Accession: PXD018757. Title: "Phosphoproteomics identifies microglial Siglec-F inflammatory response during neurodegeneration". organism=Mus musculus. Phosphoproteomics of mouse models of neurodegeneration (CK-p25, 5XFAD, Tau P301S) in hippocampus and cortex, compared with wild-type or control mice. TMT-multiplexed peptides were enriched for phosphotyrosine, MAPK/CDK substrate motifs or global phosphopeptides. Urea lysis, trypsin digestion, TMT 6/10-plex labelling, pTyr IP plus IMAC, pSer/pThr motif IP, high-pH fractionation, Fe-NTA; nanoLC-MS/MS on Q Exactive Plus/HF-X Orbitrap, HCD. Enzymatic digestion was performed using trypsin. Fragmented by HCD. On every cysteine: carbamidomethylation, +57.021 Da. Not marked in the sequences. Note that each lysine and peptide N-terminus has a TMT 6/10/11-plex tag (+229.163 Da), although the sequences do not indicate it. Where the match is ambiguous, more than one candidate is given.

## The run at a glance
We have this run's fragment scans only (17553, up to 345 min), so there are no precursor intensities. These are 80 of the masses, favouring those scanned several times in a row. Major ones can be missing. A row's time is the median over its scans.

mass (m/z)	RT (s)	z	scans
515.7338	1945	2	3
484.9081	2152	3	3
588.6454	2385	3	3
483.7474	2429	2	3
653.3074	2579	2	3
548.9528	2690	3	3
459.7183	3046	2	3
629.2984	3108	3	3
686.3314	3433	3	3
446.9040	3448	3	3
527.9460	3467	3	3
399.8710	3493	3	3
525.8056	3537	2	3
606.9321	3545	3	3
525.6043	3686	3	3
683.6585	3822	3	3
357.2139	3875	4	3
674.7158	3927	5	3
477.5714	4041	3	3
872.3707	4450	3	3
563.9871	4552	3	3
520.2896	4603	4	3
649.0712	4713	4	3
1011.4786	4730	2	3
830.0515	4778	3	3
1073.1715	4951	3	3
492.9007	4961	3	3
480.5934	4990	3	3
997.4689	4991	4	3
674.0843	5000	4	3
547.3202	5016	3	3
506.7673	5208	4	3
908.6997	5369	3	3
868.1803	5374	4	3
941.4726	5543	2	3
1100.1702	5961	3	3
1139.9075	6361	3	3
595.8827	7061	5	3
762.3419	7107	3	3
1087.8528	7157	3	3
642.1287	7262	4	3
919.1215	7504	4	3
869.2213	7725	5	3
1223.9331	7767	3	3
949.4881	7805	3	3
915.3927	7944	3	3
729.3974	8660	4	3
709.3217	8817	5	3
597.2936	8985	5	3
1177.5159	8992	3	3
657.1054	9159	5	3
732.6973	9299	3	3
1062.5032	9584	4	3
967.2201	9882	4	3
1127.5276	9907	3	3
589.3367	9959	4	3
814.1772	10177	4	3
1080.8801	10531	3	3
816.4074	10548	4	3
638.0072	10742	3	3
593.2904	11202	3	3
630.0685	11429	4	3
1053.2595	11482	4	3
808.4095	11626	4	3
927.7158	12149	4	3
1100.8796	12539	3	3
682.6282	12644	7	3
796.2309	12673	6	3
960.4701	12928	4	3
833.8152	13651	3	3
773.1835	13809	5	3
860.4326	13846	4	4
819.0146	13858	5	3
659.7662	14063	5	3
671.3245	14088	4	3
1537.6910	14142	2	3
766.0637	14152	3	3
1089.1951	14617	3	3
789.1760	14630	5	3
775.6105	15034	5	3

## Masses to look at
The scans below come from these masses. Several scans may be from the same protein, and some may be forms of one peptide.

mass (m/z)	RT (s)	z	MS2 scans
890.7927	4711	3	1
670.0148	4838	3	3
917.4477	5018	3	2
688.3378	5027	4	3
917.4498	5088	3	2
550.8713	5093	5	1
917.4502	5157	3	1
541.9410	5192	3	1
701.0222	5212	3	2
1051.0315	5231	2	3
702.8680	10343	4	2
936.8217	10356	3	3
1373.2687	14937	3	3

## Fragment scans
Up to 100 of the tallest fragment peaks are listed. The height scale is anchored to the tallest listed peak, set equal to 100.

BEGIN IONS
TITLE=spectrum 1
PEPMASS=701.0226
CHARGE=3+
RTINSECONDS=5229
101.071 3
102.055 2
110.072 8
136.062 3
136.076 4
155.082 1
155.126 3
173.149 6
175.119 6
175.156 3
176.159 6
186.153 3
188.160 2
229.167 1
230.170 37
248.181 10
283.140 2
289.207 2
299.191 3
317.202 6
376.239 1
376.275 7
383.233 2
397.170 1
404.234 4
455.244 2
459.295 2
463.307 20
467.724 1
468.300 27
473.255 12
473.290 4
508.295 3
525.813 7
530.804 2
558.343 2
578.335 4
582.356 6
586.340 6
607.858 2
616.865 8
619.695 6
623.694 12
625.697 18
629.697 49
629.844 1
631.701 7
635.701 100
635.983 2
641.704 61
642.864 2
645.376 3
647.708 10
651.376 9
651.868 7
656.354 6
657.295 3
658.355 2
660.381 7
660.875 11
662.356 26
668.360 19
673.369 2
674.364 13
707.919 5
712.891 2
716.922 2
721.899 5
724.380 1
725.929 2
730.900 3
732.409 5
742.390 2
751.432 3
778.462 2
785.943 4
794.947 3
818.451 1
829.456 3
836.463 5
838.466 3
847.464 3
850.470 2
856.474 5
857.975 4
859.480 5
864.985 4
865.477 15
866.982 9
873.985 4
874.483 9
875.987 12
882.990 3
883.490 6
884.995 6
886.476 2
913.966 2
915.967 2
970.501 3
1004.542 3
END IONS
Ions assigned:
whole tag 230.170
a1 289.207
b1 317.202
a2 376.239
y1 376.275
b2 404.234
y4-H2O++ 459.295
y2 463.307
y4++ 468.300
b3-H3PO4 473.255
y5++ 525.813
y3 578.335
y6++ 582.356
b4-H3PO4 586.340
y7-H3PO4++ 616.865
y8-H3PO4++ 660.381
parent-H3PO4+++ 668.360
b5-H3PO4 673.369
y9-H3PO4++ 716.922
Rank 1: SSS[Phospho]ISS[Phospho]IDKDSK (95%)
Source protein: Syntaxin-binding protein 5-like (Stxbp5l, Q5DQR4)

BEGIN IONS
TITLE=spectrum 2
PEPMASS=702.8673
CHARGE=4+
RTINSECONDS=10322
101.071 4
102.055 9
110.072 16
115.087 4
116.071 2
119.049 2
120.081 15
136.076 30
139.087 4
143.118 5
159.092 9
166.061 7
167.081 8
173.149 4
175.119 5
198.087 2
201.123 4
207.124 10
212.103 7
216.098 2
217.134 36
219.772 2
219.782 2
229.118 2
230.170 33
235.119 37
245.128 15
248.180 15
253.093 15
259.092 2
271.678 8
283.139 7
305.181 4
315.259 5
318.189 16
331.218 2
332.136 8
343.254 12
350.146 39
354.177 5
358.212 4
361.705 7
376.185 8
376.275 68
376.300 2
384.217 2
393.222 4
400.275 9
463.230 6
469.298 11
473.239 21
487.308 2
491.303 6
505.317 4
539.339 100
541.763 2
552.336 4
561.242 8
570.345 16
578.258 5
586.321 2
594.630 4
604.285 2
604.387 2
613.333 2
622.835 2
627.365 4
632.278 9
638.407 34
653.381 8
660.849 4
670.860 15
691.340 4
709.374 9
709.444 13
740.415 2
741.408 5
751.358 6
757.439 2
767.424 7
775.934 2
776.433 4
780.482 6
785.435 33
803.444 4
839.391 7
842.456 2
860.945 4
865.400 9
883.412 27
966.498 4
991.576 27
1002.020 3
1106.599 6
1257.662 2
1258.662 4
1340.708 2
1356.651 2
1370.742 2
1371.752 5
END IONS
Ions assigned:
immonium H 110.072
immonium F 120.081
immonium Y 136.076
int(TN-H2O) 198.087
int(LD-CO) 201.123
int(PH-CO) 207.124
int(NP) 212.103
int(TN) 216.098
int(PF-CO) 217.134
int(LD) 229.118
whole tag 230.170
int(PH) 235.119
int(PF) 245.128
int(HD) 253.093
int(PNA) 283.139
a1 315.259
b1 343.254
int(PHD) 350.146
int(PNAA) 354.177
int(PFL) 358.212
int(FLD) 376.185
y1 376.275
b2 400.275
int(DIPH) 463.230
b3-H2O 469.298
int(PFLD) 473.239
b3 487.308
y2 539.339
int(PHDPN) 561.242
b4-H3PO4 570.345
int(PFLDI) 586.321
y9-H2O++ 613.333
int(PHDPNA) 632.278
y3 638.407
y10++ 670.860
y4 709.444
b5-H2O 751.358
y5 780.482
b6-H3PO4 785.435
b6-H2O 865.400
b6 883.412
y7 991.576
y8 1106.599
b10-H3PO4 1257.662
y10 1340.708
b11-H3PO4 1370.742
Rank 1: IGST[Phospho]TNPFLDIPHDPNAAVYK (60%) or IGS[Phospho]TTNPFLDIPHDPNAAVYK (30%) or IGSTT[Phospho]NPFLDIPHDPNAAVYK (10%)
Source protein: PH and SEC7 domain-containing protein 3 (Psd3, Q2PFD7)

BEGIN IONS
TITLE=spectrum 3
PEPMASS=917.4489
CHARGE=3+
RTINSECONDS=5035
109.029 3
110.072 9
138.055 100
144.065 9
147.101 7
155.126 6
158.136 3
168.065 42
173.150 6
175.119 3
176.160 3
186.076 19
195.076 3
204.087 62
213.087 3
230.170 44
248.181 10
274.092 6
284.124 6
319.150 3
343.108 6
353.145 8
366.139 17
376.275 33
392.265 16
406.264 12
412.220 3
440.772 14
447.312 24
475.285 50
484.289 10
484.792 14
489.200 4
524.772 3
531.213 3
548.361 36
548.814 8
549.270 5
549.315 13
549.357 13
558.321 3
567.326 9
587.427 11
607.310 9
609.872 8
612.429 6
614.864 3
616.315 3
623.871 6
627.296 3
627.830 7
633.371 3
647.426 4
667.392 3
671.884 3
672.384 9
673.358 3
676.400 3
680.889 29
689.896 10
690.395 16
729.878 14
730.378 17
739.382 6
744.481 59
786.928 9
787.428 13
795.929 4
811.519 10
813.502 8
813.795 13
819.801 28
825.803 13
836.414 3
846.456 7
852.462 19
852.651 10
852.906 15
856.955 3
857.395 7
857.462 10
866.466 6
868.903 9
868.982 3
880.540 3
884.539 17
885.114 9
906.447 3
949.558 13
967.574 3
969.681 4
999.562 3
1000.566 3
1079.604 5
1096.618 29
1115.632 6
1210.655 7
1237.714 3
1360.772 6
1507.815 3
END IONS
Ions assigned:
immonium H 110.072
whole tag 230.170
int(PDA) 284.124
y1 376.275
b3++ 406.264
b4-H3PO4++ 440.772
y2 447.312
b5-H3PO4++ 484.289
y3 548.361
y9-H3PO4++ 548.814
y8++ 549.270
b1 587.427
b7-H3PO4++ 616.315
y4 647.426
b9-H3PO4++ 729.878
b9-H3PO4++ 13C 730.378
y5 744.481
b3 811.519
y6-H3PO4 813.502
b4-H3PO4 880.540
y7-H3PO4 884.539
b5-H3PO4 967.574
y8-H3PO4 999.562
y8-H3PO4 13C 1000.566
y9-H3PO4 1096.618
y10-H3PO4 1210.655
Rank 1: KSHS[Phospho]SPS[Phospho]LNPDAS[Phospho]PVTAK (85%) or KSHSS[Phospho]PS[Phospho]LNPDAS[Phospho]PVTAK (10%)
Source protein: PH and SEC7 domain-containing protein 3 (Psd3, Q2PFD7)

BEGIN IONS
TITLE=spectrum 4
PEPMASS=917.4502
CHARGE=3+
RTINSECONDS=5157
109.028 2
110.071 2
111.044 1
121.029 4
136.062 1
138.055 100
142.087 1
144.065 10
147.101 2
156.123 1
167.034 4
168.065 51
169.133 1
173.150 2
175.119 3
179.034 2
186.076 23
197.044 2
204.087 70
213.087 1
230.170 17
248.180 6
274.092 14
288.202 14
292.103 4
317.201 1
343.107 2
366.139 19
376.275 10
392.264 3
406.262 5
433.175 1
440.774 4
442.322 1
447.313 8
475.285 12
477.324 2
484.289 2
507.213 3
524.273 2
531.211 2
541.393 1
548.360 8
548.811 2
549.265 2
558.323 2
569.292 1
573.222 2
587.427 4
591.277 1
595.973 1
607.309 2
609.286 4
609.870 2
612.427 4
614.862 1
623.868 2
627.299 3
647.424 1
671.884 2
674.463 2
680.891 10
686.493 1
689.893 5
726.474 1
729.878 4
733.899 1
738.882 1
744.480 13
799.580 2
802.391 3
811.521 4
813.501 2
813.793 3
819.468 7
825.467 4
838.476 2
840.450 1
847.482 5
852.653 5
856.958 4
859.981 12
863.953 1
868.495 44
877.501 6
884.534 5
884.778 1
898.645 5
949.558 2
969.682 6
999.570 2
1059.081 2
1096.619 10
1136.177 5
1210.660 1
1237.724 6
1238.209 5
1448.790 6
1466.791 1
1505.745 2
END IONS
Same precursor as scan 3, but 2 min later. A modification may sit on another residue here, which would move the fragments between the two sites. The peaks in common include scan 3's b1, b3, b3++, y1, y2, y3, y4 and y5.
Ions assigned:
immonium H 110.071
whole tag 230.170
y1 376.275
b3++ 406.262
b4-H3PO4++ 440.774
y2 447.313
b5-H3PO4++ 524.273
y3 548.360
y9-H3PO4++ 548.811
b1 587.427
y4 647.424
b2 674.463
y5-H2O 726.474
b9-H3PO4++ 729.878
y5 744.480
b3 811.521
y6-H3PO4 813.501
y7-H3PO4 884.534
parent-H3PO4+++ 884.778
y8-H3PO4 999.570
y9-H3PO4 1096.619
y10-H3PO4 1210.660
Rank 1: KSHS[Phospho]S[Phospho]PSLNPDAS[Phospho]PVTAK (65%) or KSHS[Phospho]SPS[Phospho]LNPDAS[Phospho]PVTAK (20%) or KSHSS[Phospho]PS[Phospho]LNPDAS[Phospho]PVTAK (5%)
Source protein: PH and SEC7 domain-containing protein 3 (Psd3, Q2PFD7)

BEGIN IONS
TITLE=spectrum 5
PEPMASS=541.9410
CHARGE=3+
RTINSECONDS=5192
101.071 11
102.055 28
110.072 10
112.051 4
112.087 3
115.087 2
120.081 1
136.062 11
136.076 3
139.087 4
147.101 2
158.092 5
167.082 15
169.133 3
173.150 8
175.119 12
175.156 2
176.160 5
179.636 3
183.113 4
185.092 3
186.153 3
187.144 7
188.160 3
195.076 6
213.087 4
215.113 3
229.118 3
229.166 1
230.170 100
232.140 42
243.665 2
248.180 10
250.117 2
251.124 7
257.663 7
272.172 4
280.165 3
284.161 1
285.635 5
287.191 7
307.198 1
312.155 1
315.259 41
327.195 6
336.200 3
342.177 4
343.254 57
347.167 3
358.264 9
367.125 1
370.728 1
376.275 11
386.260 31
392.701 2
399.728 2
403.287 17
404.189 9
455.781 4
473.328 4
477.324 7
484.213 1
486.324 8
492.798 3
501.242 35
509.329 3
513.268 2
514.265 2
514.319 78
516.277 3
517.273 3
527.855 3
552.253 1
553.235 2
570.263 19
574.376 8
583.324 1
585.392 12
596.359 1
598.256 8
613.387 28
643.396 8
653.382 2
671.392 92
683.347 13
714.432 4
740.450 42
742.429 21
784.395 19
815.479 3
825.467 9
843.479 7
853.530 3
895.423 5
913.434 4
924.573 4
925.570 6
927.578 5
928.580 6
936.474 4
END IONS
Ions assigned:
immonium Q 101.071
immonium E 102.055
immonium R-NH3 112.087
y1-NH3 158.092
y1 175.119
y2-NH3 215.113
whole tag 230.170
y2 232.140
y5++ 251.124
y6-H3PO4++ 285.635
b1 287.191
y7-H3PO4++ 342.177
y3 347.167
a2 358.264
b2 386.260
y8-H3PO4++ 392.701
y4 404.189
y5-NH3 484.213
a3 486.324
y5 501.242
b3 514.319
y6-H3PO4 570.263
a4 585.392
b4-NH3 596.359
b4 613.387
y7-H3PO4 683.347
a5 714.432
b5 742.429
y8-H3PO4 784.395
a6 815.479
b6-H2O 825.467
b6 843.479
y9-H3PO4 913.434
Rank 1: GVQVETIS[Phospho]PGDGR (99%)
Source protein: Peptidyl-prolyl cis-trans isomerase FKBP1A (Fkbp1a, P26883)

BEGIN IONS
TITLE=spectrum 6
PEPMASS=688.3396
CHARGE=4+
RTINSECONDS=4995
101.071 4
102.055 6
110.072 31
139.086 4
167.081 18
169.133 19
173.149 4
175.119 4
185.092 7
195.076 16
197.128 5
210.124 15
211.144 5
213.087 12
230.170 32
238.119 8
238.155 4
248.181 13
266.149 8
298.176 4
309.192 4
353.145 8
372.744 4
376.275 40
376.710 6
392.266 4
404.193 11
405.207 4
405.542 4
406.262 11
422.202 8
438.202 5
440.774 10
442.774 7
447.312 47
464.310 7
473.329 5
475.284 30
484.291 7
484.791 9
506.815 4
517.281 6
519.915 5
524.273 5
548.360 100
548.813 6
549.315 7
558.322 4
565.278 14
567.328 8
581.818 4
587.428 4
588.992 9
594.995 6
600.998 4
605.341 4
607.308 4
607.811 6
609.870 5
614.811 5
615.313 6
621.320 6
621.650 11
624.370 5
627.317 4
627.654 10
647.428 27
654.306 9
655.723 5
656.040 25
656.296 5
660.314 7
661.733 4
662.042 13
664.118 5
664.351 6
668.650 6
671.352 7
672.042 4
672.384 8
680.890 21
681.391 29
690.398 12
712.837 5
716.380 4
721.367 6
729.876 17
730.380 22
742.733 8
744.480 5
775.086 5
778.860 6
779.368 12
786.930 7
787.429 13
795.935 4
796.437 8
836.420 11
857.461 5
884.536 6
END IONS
The same neutral mass as scan 3, in a different charge state. A modification may sit on another residue here, which would move the fragments between the two sites. Recurring here: scan 3's b1, b3++, y1, y2, y3, y4 and y5.
Ions assigned:
immonium H 110.072
whole tag 230.170
int(PSL) 298.176
y5++ 372.744
y1 376.275
b3++ 406.262
b4-H3PO4++ 440.774
y7-H3PO4++ 442.774
y2 447.312
b5-H3PO4++ 524.273
y3 548.360
y9-H3PO4++ 548.813
y9-H3PO4++ 13C 549.315
b1 587.428
y4 647.428
b7-H2O++ 656.296
b8-H2O++ 712.837
b9-H3PO4++ 729.876
b9-H3PO4++ 13C 730.380
y5 744.480
b9++ 778.860
y7-H3PO4 884.536
Rank 1: KSHS[Phospho]S[Phospho]PSLNPDAS[Phospho]PVTAK (60%) or KSHS[Phospho]SPS[Phospho]LNPDAS[Phospho]PVTAK (15%) or KSHSS[Phospho]PS[Phospho]LNPDAS[Phospho]PVTAK (10%) or KS[Phospho]HSS[Phospho]PSLNPDAS[Phospho]PVTAK (5%)
Source protein: PH and SEC7 domain-containing protein 3 (Psd3, Q2PFD7)

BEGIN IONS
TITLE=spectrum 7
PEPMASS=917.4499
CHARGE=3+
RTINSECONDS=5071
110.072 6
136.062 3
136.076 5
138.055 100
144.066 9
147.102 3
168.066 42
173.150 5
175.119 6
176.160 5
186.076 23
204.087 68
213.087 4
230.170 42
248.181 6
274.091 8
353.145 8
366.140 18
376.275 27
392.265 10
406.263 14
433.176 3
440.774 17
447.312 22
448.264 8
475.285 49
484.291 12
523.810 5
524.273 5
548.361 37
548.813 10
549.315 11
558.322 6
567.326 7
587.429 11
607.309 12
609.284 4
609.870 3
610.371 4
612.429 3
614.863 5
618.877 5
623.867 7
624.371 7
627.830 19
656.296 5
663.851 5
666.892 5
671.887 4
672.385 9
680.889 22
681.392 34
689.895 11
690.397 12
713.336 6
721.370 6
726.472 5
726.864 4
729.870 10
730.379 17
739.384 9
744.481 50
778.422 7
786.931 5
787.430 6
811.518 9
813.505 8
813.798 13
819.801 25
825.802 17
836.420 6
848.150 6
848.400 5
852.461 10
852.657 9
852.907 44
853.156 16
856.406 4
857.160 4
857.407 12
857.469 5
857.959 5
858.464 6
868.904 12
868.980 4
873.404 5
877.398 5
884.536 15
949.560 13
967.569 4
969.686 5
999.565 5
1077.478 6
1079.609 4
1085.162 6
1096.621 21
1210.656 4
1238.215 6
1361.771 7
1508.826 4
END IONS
Same precursor as scan 3. Shared peaks include that scan's b1, b3, b3++, y1, y2, y3 and y5.
Ions assigned:
immonium H 110.072
whole tag 230.170
y1 376.275
b3++ 406.263
b4-H3PO4++ 440.774
y2 447.312
b5-H3PO4++ 484.291
b5-H2O++ 524.273
y3 548.361
y9-H3PO4++ 548.813
y9-H3PO4++ 13C 549.315
b1 587.429
b7-H2O++ 656.296
b8-NH3++ 713.336
y5-H2O 726.472
y5 744.481
b3 811.518
y6-H3PO4 813.505
y7-H3PO4 884.536
b5-H3PO4 967.569
y8-H3PO4 999.565
y9-H3PO4 1096.621
y10-H3PO4 1210.656
Rank 1: KSHS[Phospho]SPS[Phospho]LNPDAS[Phospho]PVTAK (65%) or KSHS[Phospho]S[Phospho]PSLNPDAS[Phospho]PVTAK (20%) or KSHSS[Phospho]PS[Phospho]LNPDAS[Phospho]PVTAK (10%)
Source protein: PH and SEC7 domain-containing protein 3 (Psd3, Q2PFD7)

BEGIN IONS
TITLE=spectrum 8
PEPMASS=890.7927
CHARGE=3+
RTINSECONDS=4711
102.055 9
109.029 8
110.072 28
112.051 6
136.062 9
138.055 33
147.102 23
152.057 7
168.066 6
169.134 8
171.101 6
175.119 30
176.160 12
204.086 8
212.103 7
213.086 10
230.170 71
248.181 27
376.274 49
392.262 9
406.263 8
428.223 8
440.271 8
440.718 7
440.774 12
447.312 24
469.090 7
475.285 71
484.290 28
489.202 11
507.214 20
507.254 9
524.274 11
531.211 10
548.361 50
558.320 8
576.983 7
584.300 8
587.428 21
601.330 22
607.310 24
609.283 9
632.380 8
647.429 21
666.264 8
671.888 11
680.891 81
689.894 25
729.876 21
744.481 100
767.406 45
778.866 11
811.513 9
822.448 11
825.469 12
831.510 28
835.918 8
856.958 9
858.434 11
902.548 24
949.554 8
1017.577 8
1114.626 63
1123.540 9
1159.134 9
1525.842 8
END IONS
Relative to scan 3, the neutral mass is about 79.97 Da lighter. Recurring here: scan 3's b1, b3, b3++, y1, y2, y3, y4 and y5.
Ions assigned:
immonium H 110.072
whole tag 230.170
y1 376.274
b3++ 406.263
b4-H3PO4++ 440.774
y2 447.312
b5-H3PO4++ 524.274
y3 548.361
b1 587.428
y4 647.429
b9-H3PO4++ 729.876
y5 744.481
b9++ 778.866
b3 811.513
y6 831.510
b11-H3PO4++ 835.918
y7 902.548
y8 1017.577
y9 1114.626
y13 1525.842
Rank 1: KSHS[Phospho]S[Phospho]PSLNPDASPVTAK (85%) or KSHS[Phospho]SPS[Phospho]LNPDASPVTAK (10%)
Source protein: PH and SEC7 domain-containing protein 3 (Psd3, Q2PFD7)

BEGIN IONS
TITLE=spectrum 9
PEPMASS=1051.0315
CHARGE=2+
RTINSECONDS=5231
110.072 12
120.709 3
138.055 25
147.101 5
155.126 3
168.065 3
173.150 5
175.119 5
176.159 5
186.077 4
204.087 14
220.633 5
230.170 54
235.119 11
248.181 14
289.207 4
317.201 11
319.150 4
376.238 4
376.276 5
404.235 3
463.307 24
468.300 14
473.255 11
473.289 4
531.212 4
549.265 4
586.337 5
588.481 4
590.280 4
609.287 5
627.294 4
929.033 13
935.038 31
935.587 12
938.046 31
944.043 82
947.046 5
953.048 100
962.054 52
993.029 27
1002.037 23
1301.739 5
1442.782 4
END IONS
Ions assigned:
whole tag 230.170
a1 289.207
b1 317.201
a2 376.238
y1 376.276
b2 404.235
y2 463.307
b3-H3PO4 473.255
b4-H3PO4 586.337
y4 935.587
parent-H3PO4++ 1002.037
Rank 1: SSS[Phospho]IS[Phospho]SIDKDSK (45%) or SSS[Phospho]ISS[Phospho]IDKDSK (40%) or SSSIS[Phospho]S[Phospho]IDKDSK (5%)
Source protein: Syntaxin-binding protein 5-like (Stxbp5l, Q5DQR4)

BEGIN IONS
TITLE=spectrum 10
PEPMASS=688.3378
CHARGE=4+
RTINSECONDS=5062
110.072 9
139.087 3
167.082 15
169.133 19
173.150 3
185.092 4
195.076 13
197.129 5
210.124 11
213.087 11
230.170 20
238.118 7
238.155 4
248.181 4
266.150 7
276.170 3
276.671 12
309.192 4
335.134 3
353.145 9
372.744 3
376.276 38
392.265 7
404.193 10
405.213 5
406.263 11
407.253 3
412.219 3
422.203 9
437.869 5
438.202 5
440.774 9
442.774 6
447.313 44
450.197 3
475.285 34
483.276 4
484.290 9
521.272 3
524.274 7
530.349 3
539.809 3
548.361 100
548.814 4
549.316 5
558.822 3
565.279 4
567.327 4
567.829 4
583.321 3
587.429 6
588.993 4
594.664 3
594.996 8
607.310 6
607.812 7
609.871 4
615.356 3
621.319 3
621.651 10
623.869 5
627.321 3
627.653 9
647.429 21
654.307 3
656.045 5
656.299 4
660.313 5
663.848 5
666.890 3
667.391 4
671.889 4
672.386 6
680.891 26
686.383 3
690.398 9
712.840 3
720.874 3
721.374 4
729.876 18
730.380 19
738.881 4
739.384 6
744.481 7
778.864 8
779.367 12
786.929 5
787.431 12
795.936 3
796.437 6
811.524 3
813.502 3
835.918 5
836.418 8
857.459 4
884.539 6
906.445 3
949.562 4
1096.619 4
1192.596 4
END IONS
Same neutral mass as scan 3, at another charge and at about the same time. A modification may sit on another residue here, which would move the fragments between the two sites. The peaks in common include scan 3's b1, b3, b3++, y1, y2, y3, y4 and y5.
Ions assigned:
immonium H 110.072
whole tag 230.170
y5++ 372.744
y1 376.276
b3++ 406.263
y6-H3PO4++ 407.253
int(PSLN) 412.219
b4-H3PO4++ 440.774
y7-H3PO4++ 442.774
y2 447.313
b5-H3PO4++ 524.274
y3-H2O 530.349
y3 548.361
y9-H3PO4++ 548.814
y9-H3PO4++ 13C 549.316
b1 587.429
y4 647.429
b7-H2O++ 656.299
b8-H2O++ 712.840
b9-H3PO4++ 729.876
b9-H3PO4++ 13C 730.380
y5 744.481
b9++ 778.864
b9++ 13C 779.367
b3 811.524
y6-H3PO4 813.502
b11-H3PO4++ 835.918
b11-H3PO4++ 13C 836.418
y7-H3PO4 884.539
y9-H3PO4 1096.619
Rank 1: KSHS[Phospho]S[Phospho]PSLNPDAS[Phospho]PVTAK (65%) or KSHS[Phospho]SPS[Phospho]LNPDAS[Phospho]PVTAK (25%) or KSHSS[Phospho]PS[Phospho]LNPDAS[Phospho]PVTAK (10%)
Source protein: PH and SEC7 domain-containing protein 3 (Psd3, Q2PFD7)

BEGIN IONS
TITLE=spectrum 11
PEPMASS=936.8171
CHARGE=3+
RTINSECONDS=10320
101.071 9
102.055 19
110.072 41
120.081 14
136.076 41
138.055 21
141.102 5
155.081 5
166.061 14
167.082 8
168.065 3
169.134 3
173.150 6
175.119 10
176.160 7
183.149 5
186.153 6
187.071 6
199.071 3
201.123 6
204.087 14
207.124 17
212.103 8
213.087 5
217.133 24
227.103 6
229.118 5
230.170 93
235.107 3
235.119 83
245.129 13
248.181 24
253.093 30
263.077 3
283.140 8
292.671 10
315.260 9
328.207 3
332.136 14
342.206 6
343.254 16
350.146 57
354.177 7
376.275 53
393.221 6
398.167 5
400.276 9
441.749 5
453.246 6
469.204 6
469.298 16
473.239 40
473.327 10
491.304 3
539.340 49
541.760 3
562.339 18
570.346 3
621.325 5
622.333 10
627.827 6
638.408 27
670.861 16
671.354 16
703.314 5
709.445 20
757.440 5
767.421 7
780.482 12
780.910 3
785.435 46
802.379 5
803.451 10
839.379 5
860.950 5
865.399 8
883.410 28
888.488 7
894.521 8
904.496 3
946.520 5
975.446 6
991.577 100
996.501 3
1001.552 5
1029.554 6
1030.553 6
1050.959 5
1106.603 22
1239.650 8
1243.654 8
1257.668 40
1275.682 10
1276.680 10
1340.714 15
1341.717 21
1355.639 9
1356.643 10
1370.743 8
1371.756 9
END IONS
Ions assigned:
immonium H 110.072
immonium F 120.081
immonium Y 136.076
int(LD-CO) 201.123
int(PH-CO) 207.124
int(NP) 212.103
int(DP) 213.087
int(PF-CO) 217.133
int(LD) 229.118
whole tag 230.170
int(PH) 235.119
int(PF) 245.129
int(HD) 253.093
int(PNA) 283.140
a1 315.260
b1 343.254
int(PHD) 350.146
int(PNAA) 354.177
y1 376.275
int(DPNA) 398.167
b2 400.276
int(PNAAV) 453.246
b3-H3PO4 469.298
int(PFLD) 473.239
y2 539.340
b4-H3PO4 570.346
y9++ 622.333
y3 638.408
y10++ 670.861
y4 709.445
y5 780.482
b6-H3PO4 785.435
b6-H2O 865.399
b6 883.410
y6 894.521
y7 991.577
b8-H3PO4 1029.554
b8-H3PO4 13C 1030.553
y8 1106.603
y9 1243.654
b10-H3PO4 1257.668
y10 1340.714
y10 13C 1341.717
b10 1355.639
b10 13C 1356.643
b11-H3PO4 1370.743
b11-H3PO4 13C 1371.756
Rank 1: IGS[Phospho]TTNPFLDIPHDPNAAVYK (75%) or IGST[Phospho]TNPFLDIPHDPNAAVYK (15%) or IGSTT[Phospho]NPFLDIPHDPNAAVYK (5%)
Source protein: PH and SEC7 domain-containing protein 3 (Psd3, Q2PFD7)

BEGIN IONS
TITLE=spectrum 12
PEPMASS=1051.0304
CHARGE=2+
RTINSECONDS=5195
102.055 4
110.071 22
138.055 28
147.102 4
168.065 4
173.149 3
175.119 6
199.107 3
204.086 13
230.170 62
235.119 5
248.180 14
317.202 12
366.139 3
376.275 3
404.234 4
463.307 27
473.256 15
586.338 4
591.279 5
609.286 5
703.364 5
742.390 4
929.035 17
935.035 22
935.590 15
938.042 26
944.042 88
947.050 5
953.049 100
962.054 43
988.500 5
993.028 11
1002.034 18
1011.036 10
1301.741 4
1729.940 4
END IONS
Ions assigned:
whole tag 230.170
b1 317.202
y1 376.275
b2 404.234
y2 463.307
b3-H3PO4 473.256
b4-H3PO4 586.338
y4 935.590
parent-H3PO4++ 1002.034
Rank 1: SSS[Phospho]IS[Phospho]SIDKDSK (45%) or SSS[Phospho]ISS[Phospho]IDKDSK (40%) or SSSIS[Phospho]S[Phospho]IDKDSK (10%)
Source protein: Syntaxin-binding protein 5-like (Stxbp5l, Q5DQR4)

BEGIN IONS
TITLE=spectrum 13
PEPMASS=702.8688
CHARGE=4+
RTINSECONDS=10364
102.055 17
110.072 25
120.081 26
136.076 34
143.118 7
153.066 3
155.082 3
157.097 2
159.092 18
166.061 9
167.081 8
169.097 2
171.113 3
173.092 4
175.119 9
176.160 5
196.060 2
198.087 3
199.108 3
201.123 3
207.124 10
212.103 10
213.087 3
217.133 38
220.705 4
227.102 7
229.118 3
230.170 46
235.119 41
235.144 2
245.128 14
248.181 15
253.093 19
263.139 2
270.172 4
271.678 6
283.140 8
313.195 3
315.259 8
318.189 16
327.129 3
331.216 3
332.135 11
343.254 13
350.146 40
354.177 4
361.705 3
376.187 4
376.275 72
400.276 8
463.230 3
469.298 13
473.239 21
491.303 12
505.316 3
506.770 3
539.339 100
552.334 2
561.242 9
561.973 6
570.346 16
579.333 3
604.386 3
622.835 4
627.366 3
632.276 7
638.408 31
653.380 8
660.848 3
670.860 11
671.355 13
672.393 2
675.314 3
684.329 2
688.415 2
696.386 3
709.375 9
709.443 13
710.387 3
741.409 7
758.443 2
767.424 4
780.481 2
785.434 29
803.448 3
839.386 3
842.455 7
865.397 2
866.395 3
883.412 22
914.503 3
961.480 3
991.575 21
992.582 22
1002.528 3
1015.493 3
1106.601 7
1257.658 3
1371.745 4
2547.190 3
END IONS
Ions assigned:
immonium H 110.072
immonium F 120.081
immonium Y 136.076
int(AV-CO) 143.118
int(AV) 171.113
int(LD-CO) 201.123
int(PH-CO) 207.124
int(NP) 212.103
int(DP) 213.087
int(PF-CO) 217.133
int(LD) 229.118
whole tag 230.170
int(PH) 235.119
int(VY-CO) 235.144
int(PF) 245.128
int(HD) 253.093
int(VY) 263.139
y2++ 270.172
int(PNA) 283.140
a1 315.259
int(DPN) 327.129
b1 343.254
int(PHD) 350.146
int(PNAA) 354.177
int(FLD) 376.187
y1 376.275
b2 400.276
int(DIPH) 463.230
b3-H3PO4 469.298
int(PFLD) 473.239
y2 539.339
int(PHDPN) 561.242
b4-H3PO4 570.346
int(PHDPNA) 632.276
y3 638.408
y10++ 670.860
y4 709.443
y5 780.481
b6-H3PO4 785.434
b6-H2O 865.397
b6 883.412
y7 991.575
y7 13C 992.582
y8 1106.601
b10-H3PO4 1257.658
Rank 1: IGS[Phospho]TTNPFLDIPHDPNAAVYK (85%) or IGST[Phospho]TNPFLDIPHDPNAAVYK (10%)
Source protein: PH and SEC7 domain-containing protein 3 (Psd3, Q2PFD7)

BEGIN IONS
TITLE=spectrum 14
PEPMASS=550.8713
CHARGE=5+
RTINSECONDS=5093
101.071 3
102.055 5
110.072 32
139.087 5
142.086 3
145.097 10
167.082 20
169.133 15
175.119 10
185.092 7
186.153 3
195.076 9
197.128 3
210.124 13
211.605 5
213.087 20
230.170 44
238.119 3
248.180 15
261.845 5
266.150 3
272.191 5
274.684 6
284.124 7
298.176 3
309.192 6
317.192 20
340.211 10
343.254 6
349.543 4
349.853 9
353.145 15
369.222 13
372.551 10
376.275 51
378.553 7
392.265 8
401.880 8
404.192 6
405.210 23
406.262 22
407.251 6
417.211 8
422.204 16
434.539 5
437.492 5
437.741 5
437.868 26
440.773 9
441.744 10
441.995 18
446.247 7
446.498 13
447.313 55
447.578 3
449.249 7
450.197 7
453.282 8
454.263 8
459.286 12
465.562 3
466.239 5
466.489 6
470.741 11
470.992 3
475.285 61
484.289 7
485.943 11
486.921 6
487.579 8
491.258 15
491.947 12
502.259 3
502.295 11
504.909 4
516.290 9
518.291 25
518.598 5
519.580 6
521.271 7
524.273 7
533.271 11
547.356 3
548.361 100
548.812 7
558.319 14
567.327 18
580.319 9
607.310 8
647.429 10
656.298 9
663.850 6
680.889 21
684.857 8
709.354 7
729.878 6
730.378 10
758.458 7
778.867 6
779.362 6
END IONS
Ions assigned:
immonium H 110.072
whole tag 230.170
y3++ 274.684
int(PDA) 284.124
int(PSL) 298.176
y1 376.275
b3++ 406.262
y6-H3PO4++ 407.251
b4-H3PO4++ 440.773
y2 447.313
b9+++ 519.580
b5-H3PO4++ 524.273
y3 548.361
y9-H3PO4++ 548.812
y4 647.429
b7-H2O++ 656.298
b9-H3PO4++ 729.878
b9-H3PO4++ 13C 730.378
b9++ 778.867
b9++ 13C 779.362
Rank 1: KSHS[Phospho]S[Phospho]PSLNPDAS[Phospho]PVTAK (35%) or KSHS[Phospho]SPS[Phospho]LNPDAS[Phospho]PVTAK (25%) or KSHSS[Phospho]PS[Phospho]LNPDAS[Phospho]PVTAK (20%) or KS[Phospho]HSS[Phospho]PSLNPDAS[Phospho]PVTAK (10%)
Source protein: PH and SEC7 domain-containing protein 3 (Psd3, Q2PFD7)

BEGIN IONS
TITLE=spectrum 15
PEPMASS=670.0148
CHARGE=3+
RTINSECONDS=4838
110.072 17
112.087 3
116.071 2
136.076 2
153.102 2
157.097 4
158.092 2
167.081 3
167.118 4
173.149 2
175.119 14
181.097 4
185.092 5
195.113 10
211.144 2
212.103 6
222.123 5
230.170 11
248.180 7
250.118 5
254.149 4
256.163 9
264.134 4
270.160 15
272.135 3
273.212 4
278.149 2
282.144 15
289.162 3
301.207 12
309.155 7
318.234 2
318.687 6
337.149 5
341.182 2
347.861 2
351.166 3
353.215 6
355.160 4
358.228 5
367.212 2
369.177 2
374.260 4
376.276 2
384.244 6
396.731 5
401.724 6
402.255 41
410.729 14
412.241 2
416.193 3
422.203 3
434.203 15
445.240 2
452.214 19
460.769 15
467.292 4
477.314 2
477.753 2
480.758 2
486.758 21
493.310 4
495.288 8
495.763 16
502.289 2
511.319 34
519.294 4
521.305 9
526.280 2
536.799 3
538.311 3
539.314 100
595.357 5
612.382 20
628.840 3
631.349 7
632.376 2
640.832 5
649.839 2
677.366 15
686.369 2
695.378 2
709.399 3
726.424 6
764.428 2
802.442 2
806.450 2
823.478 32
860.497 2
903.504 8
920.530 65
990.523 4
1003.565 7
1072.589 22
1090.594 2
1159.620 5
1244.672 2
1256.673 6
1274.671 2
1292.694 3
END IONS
Ions assigned:
immonium H 110.072
immonium R-NH3 112.087
int(PS-CO) 157.097
y1-NH3 158.092
int(PS-H2O) 167.081
int(PP-CO) 167.118
y1 175.119
int(PS) 185.092
int(PP) 195.113
int(PL) 211.144
int(PN) 212.103
whole tag 230.170
int(PPS-H2O) 264.134
b3++ 270.160
y2-NH3 272.135
a1 273.212
int(PPS) 282.144
y2 289.162
b1 301.207
int(PPN) 309.155
b4++ 318.687
b5++ 367.212
int(PPSS) 369.177
a2 374.260
b2-H2O 384.244
b6-H2O++ 401.724
b2 402.255
b6++ 410.729
y7++ 412.241
b7-H2O++ 445.240
y8++ 460.769
b8-H3PO4++ 495.763
y9-H3PO4++ 502.289
a3 511.319
int(PPNPL) 519.294
b3-H2O 521.305
b3 539.314
y5-NH3 595.357
y5 612.382
int(PPNPLL) 632.376
b11-H3PO4++ 649.839
y13-H3PO4++ 686.369
y6-NH3 709.399
y6 726.424
b6-H2O 802.442
y7-NH3 806.450
y7 823.478
y8-NH3 903.504
y8 920.530
b8-H3PO4 990.523
y9-H3PO4 1003.565
y10-H3PO4 1090.594
Rank 1: ATHPPSST[Phospho]PPNPLLNR (70%) or ATHPPSS[Phospho]TPPNPLLNR (15%) or ATHPPS[Phospho]STPPNPLLNR (15%)
Source protein: Voltage-dependent L-type calcium channel subunit beta-1 (Cacnb1, Q8R3Z5)

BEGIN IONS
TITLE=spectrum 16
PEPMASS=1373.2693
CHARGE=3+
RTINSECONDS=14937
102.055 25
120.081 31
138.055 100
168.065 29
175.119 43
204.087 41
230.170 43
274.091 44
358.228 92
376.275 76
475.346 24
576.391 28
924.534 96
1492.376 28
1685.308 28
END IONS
Ions assigned: none
Rank 1: no reliable match

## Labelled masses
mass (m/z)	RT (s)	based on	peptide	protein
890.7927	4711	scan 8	KSHS[Phospho]S[Phospho]PSLNPDASPVTAK (site uncertain)	Psd3
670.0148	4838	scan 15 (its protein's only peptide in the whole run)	ATHPPSST[Phospho]PPNPLLNR (site uncertain)	Cacnb1 (rests on one peptide)
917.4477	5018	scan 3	KSHS[Phospho]SPS[Phospho]LNPDAS[Phospho]PVTAK (site uncertain)	Psd3
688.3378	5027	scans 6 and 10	KSHS[Phospho]S[Phospho]PSLNPDAS[Phospho]PVTAK (site uncertain)	Psd3
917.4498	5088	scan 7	KSHS[Phospho]SPS[Phospho]LNPDAS[Phospho]PVTAK (site uncertain)	Psd3
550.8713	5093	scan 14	KSHS[Phospho]S[Phospho]PSLNPDAS[Phospho]PVTAK (site uncertain)	Psd3
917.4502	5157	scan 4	KSHS[Phospho]S[Phospho]PSLNPDAS[Phospho]PVTAK (site uncertain)	Psd3
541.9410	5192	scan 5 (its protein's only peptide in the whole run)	GVQVETIS[Phospho]PGDGR	Fkbp1a (rests on one peptide)
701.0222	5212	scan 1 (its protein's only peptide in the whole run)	SSS[Phospho]ISS[Phospho]IDKDSK	Stxbp5l (rests on one peptide)
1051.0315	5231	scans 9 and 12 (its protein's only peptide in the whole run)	SSS[Phospho]IS[Phospho]SIDKDSK (site uncertain)	Stxbp5l (rests on one peptide)
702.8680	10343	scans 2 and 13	IGS[Phospho]TTNPFLDIPHDPNAAVYK (site uncertain)	Psd3
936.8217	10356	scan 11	IGS[Phospho]TTNPFLDIPHDPNAAVYK (site uncertain)	Psd3
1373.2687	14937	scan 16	unknown	-

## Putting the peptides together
- Scans 2, 3, 4, 6, 7, 8, 10, 11, 13 and 14: 2 peptides of PH and SEC7 domain-containing protein 3 (Psd3, Q2PFD7). These scans cover residues 757-777 and 997-1014 of its 1037 residues.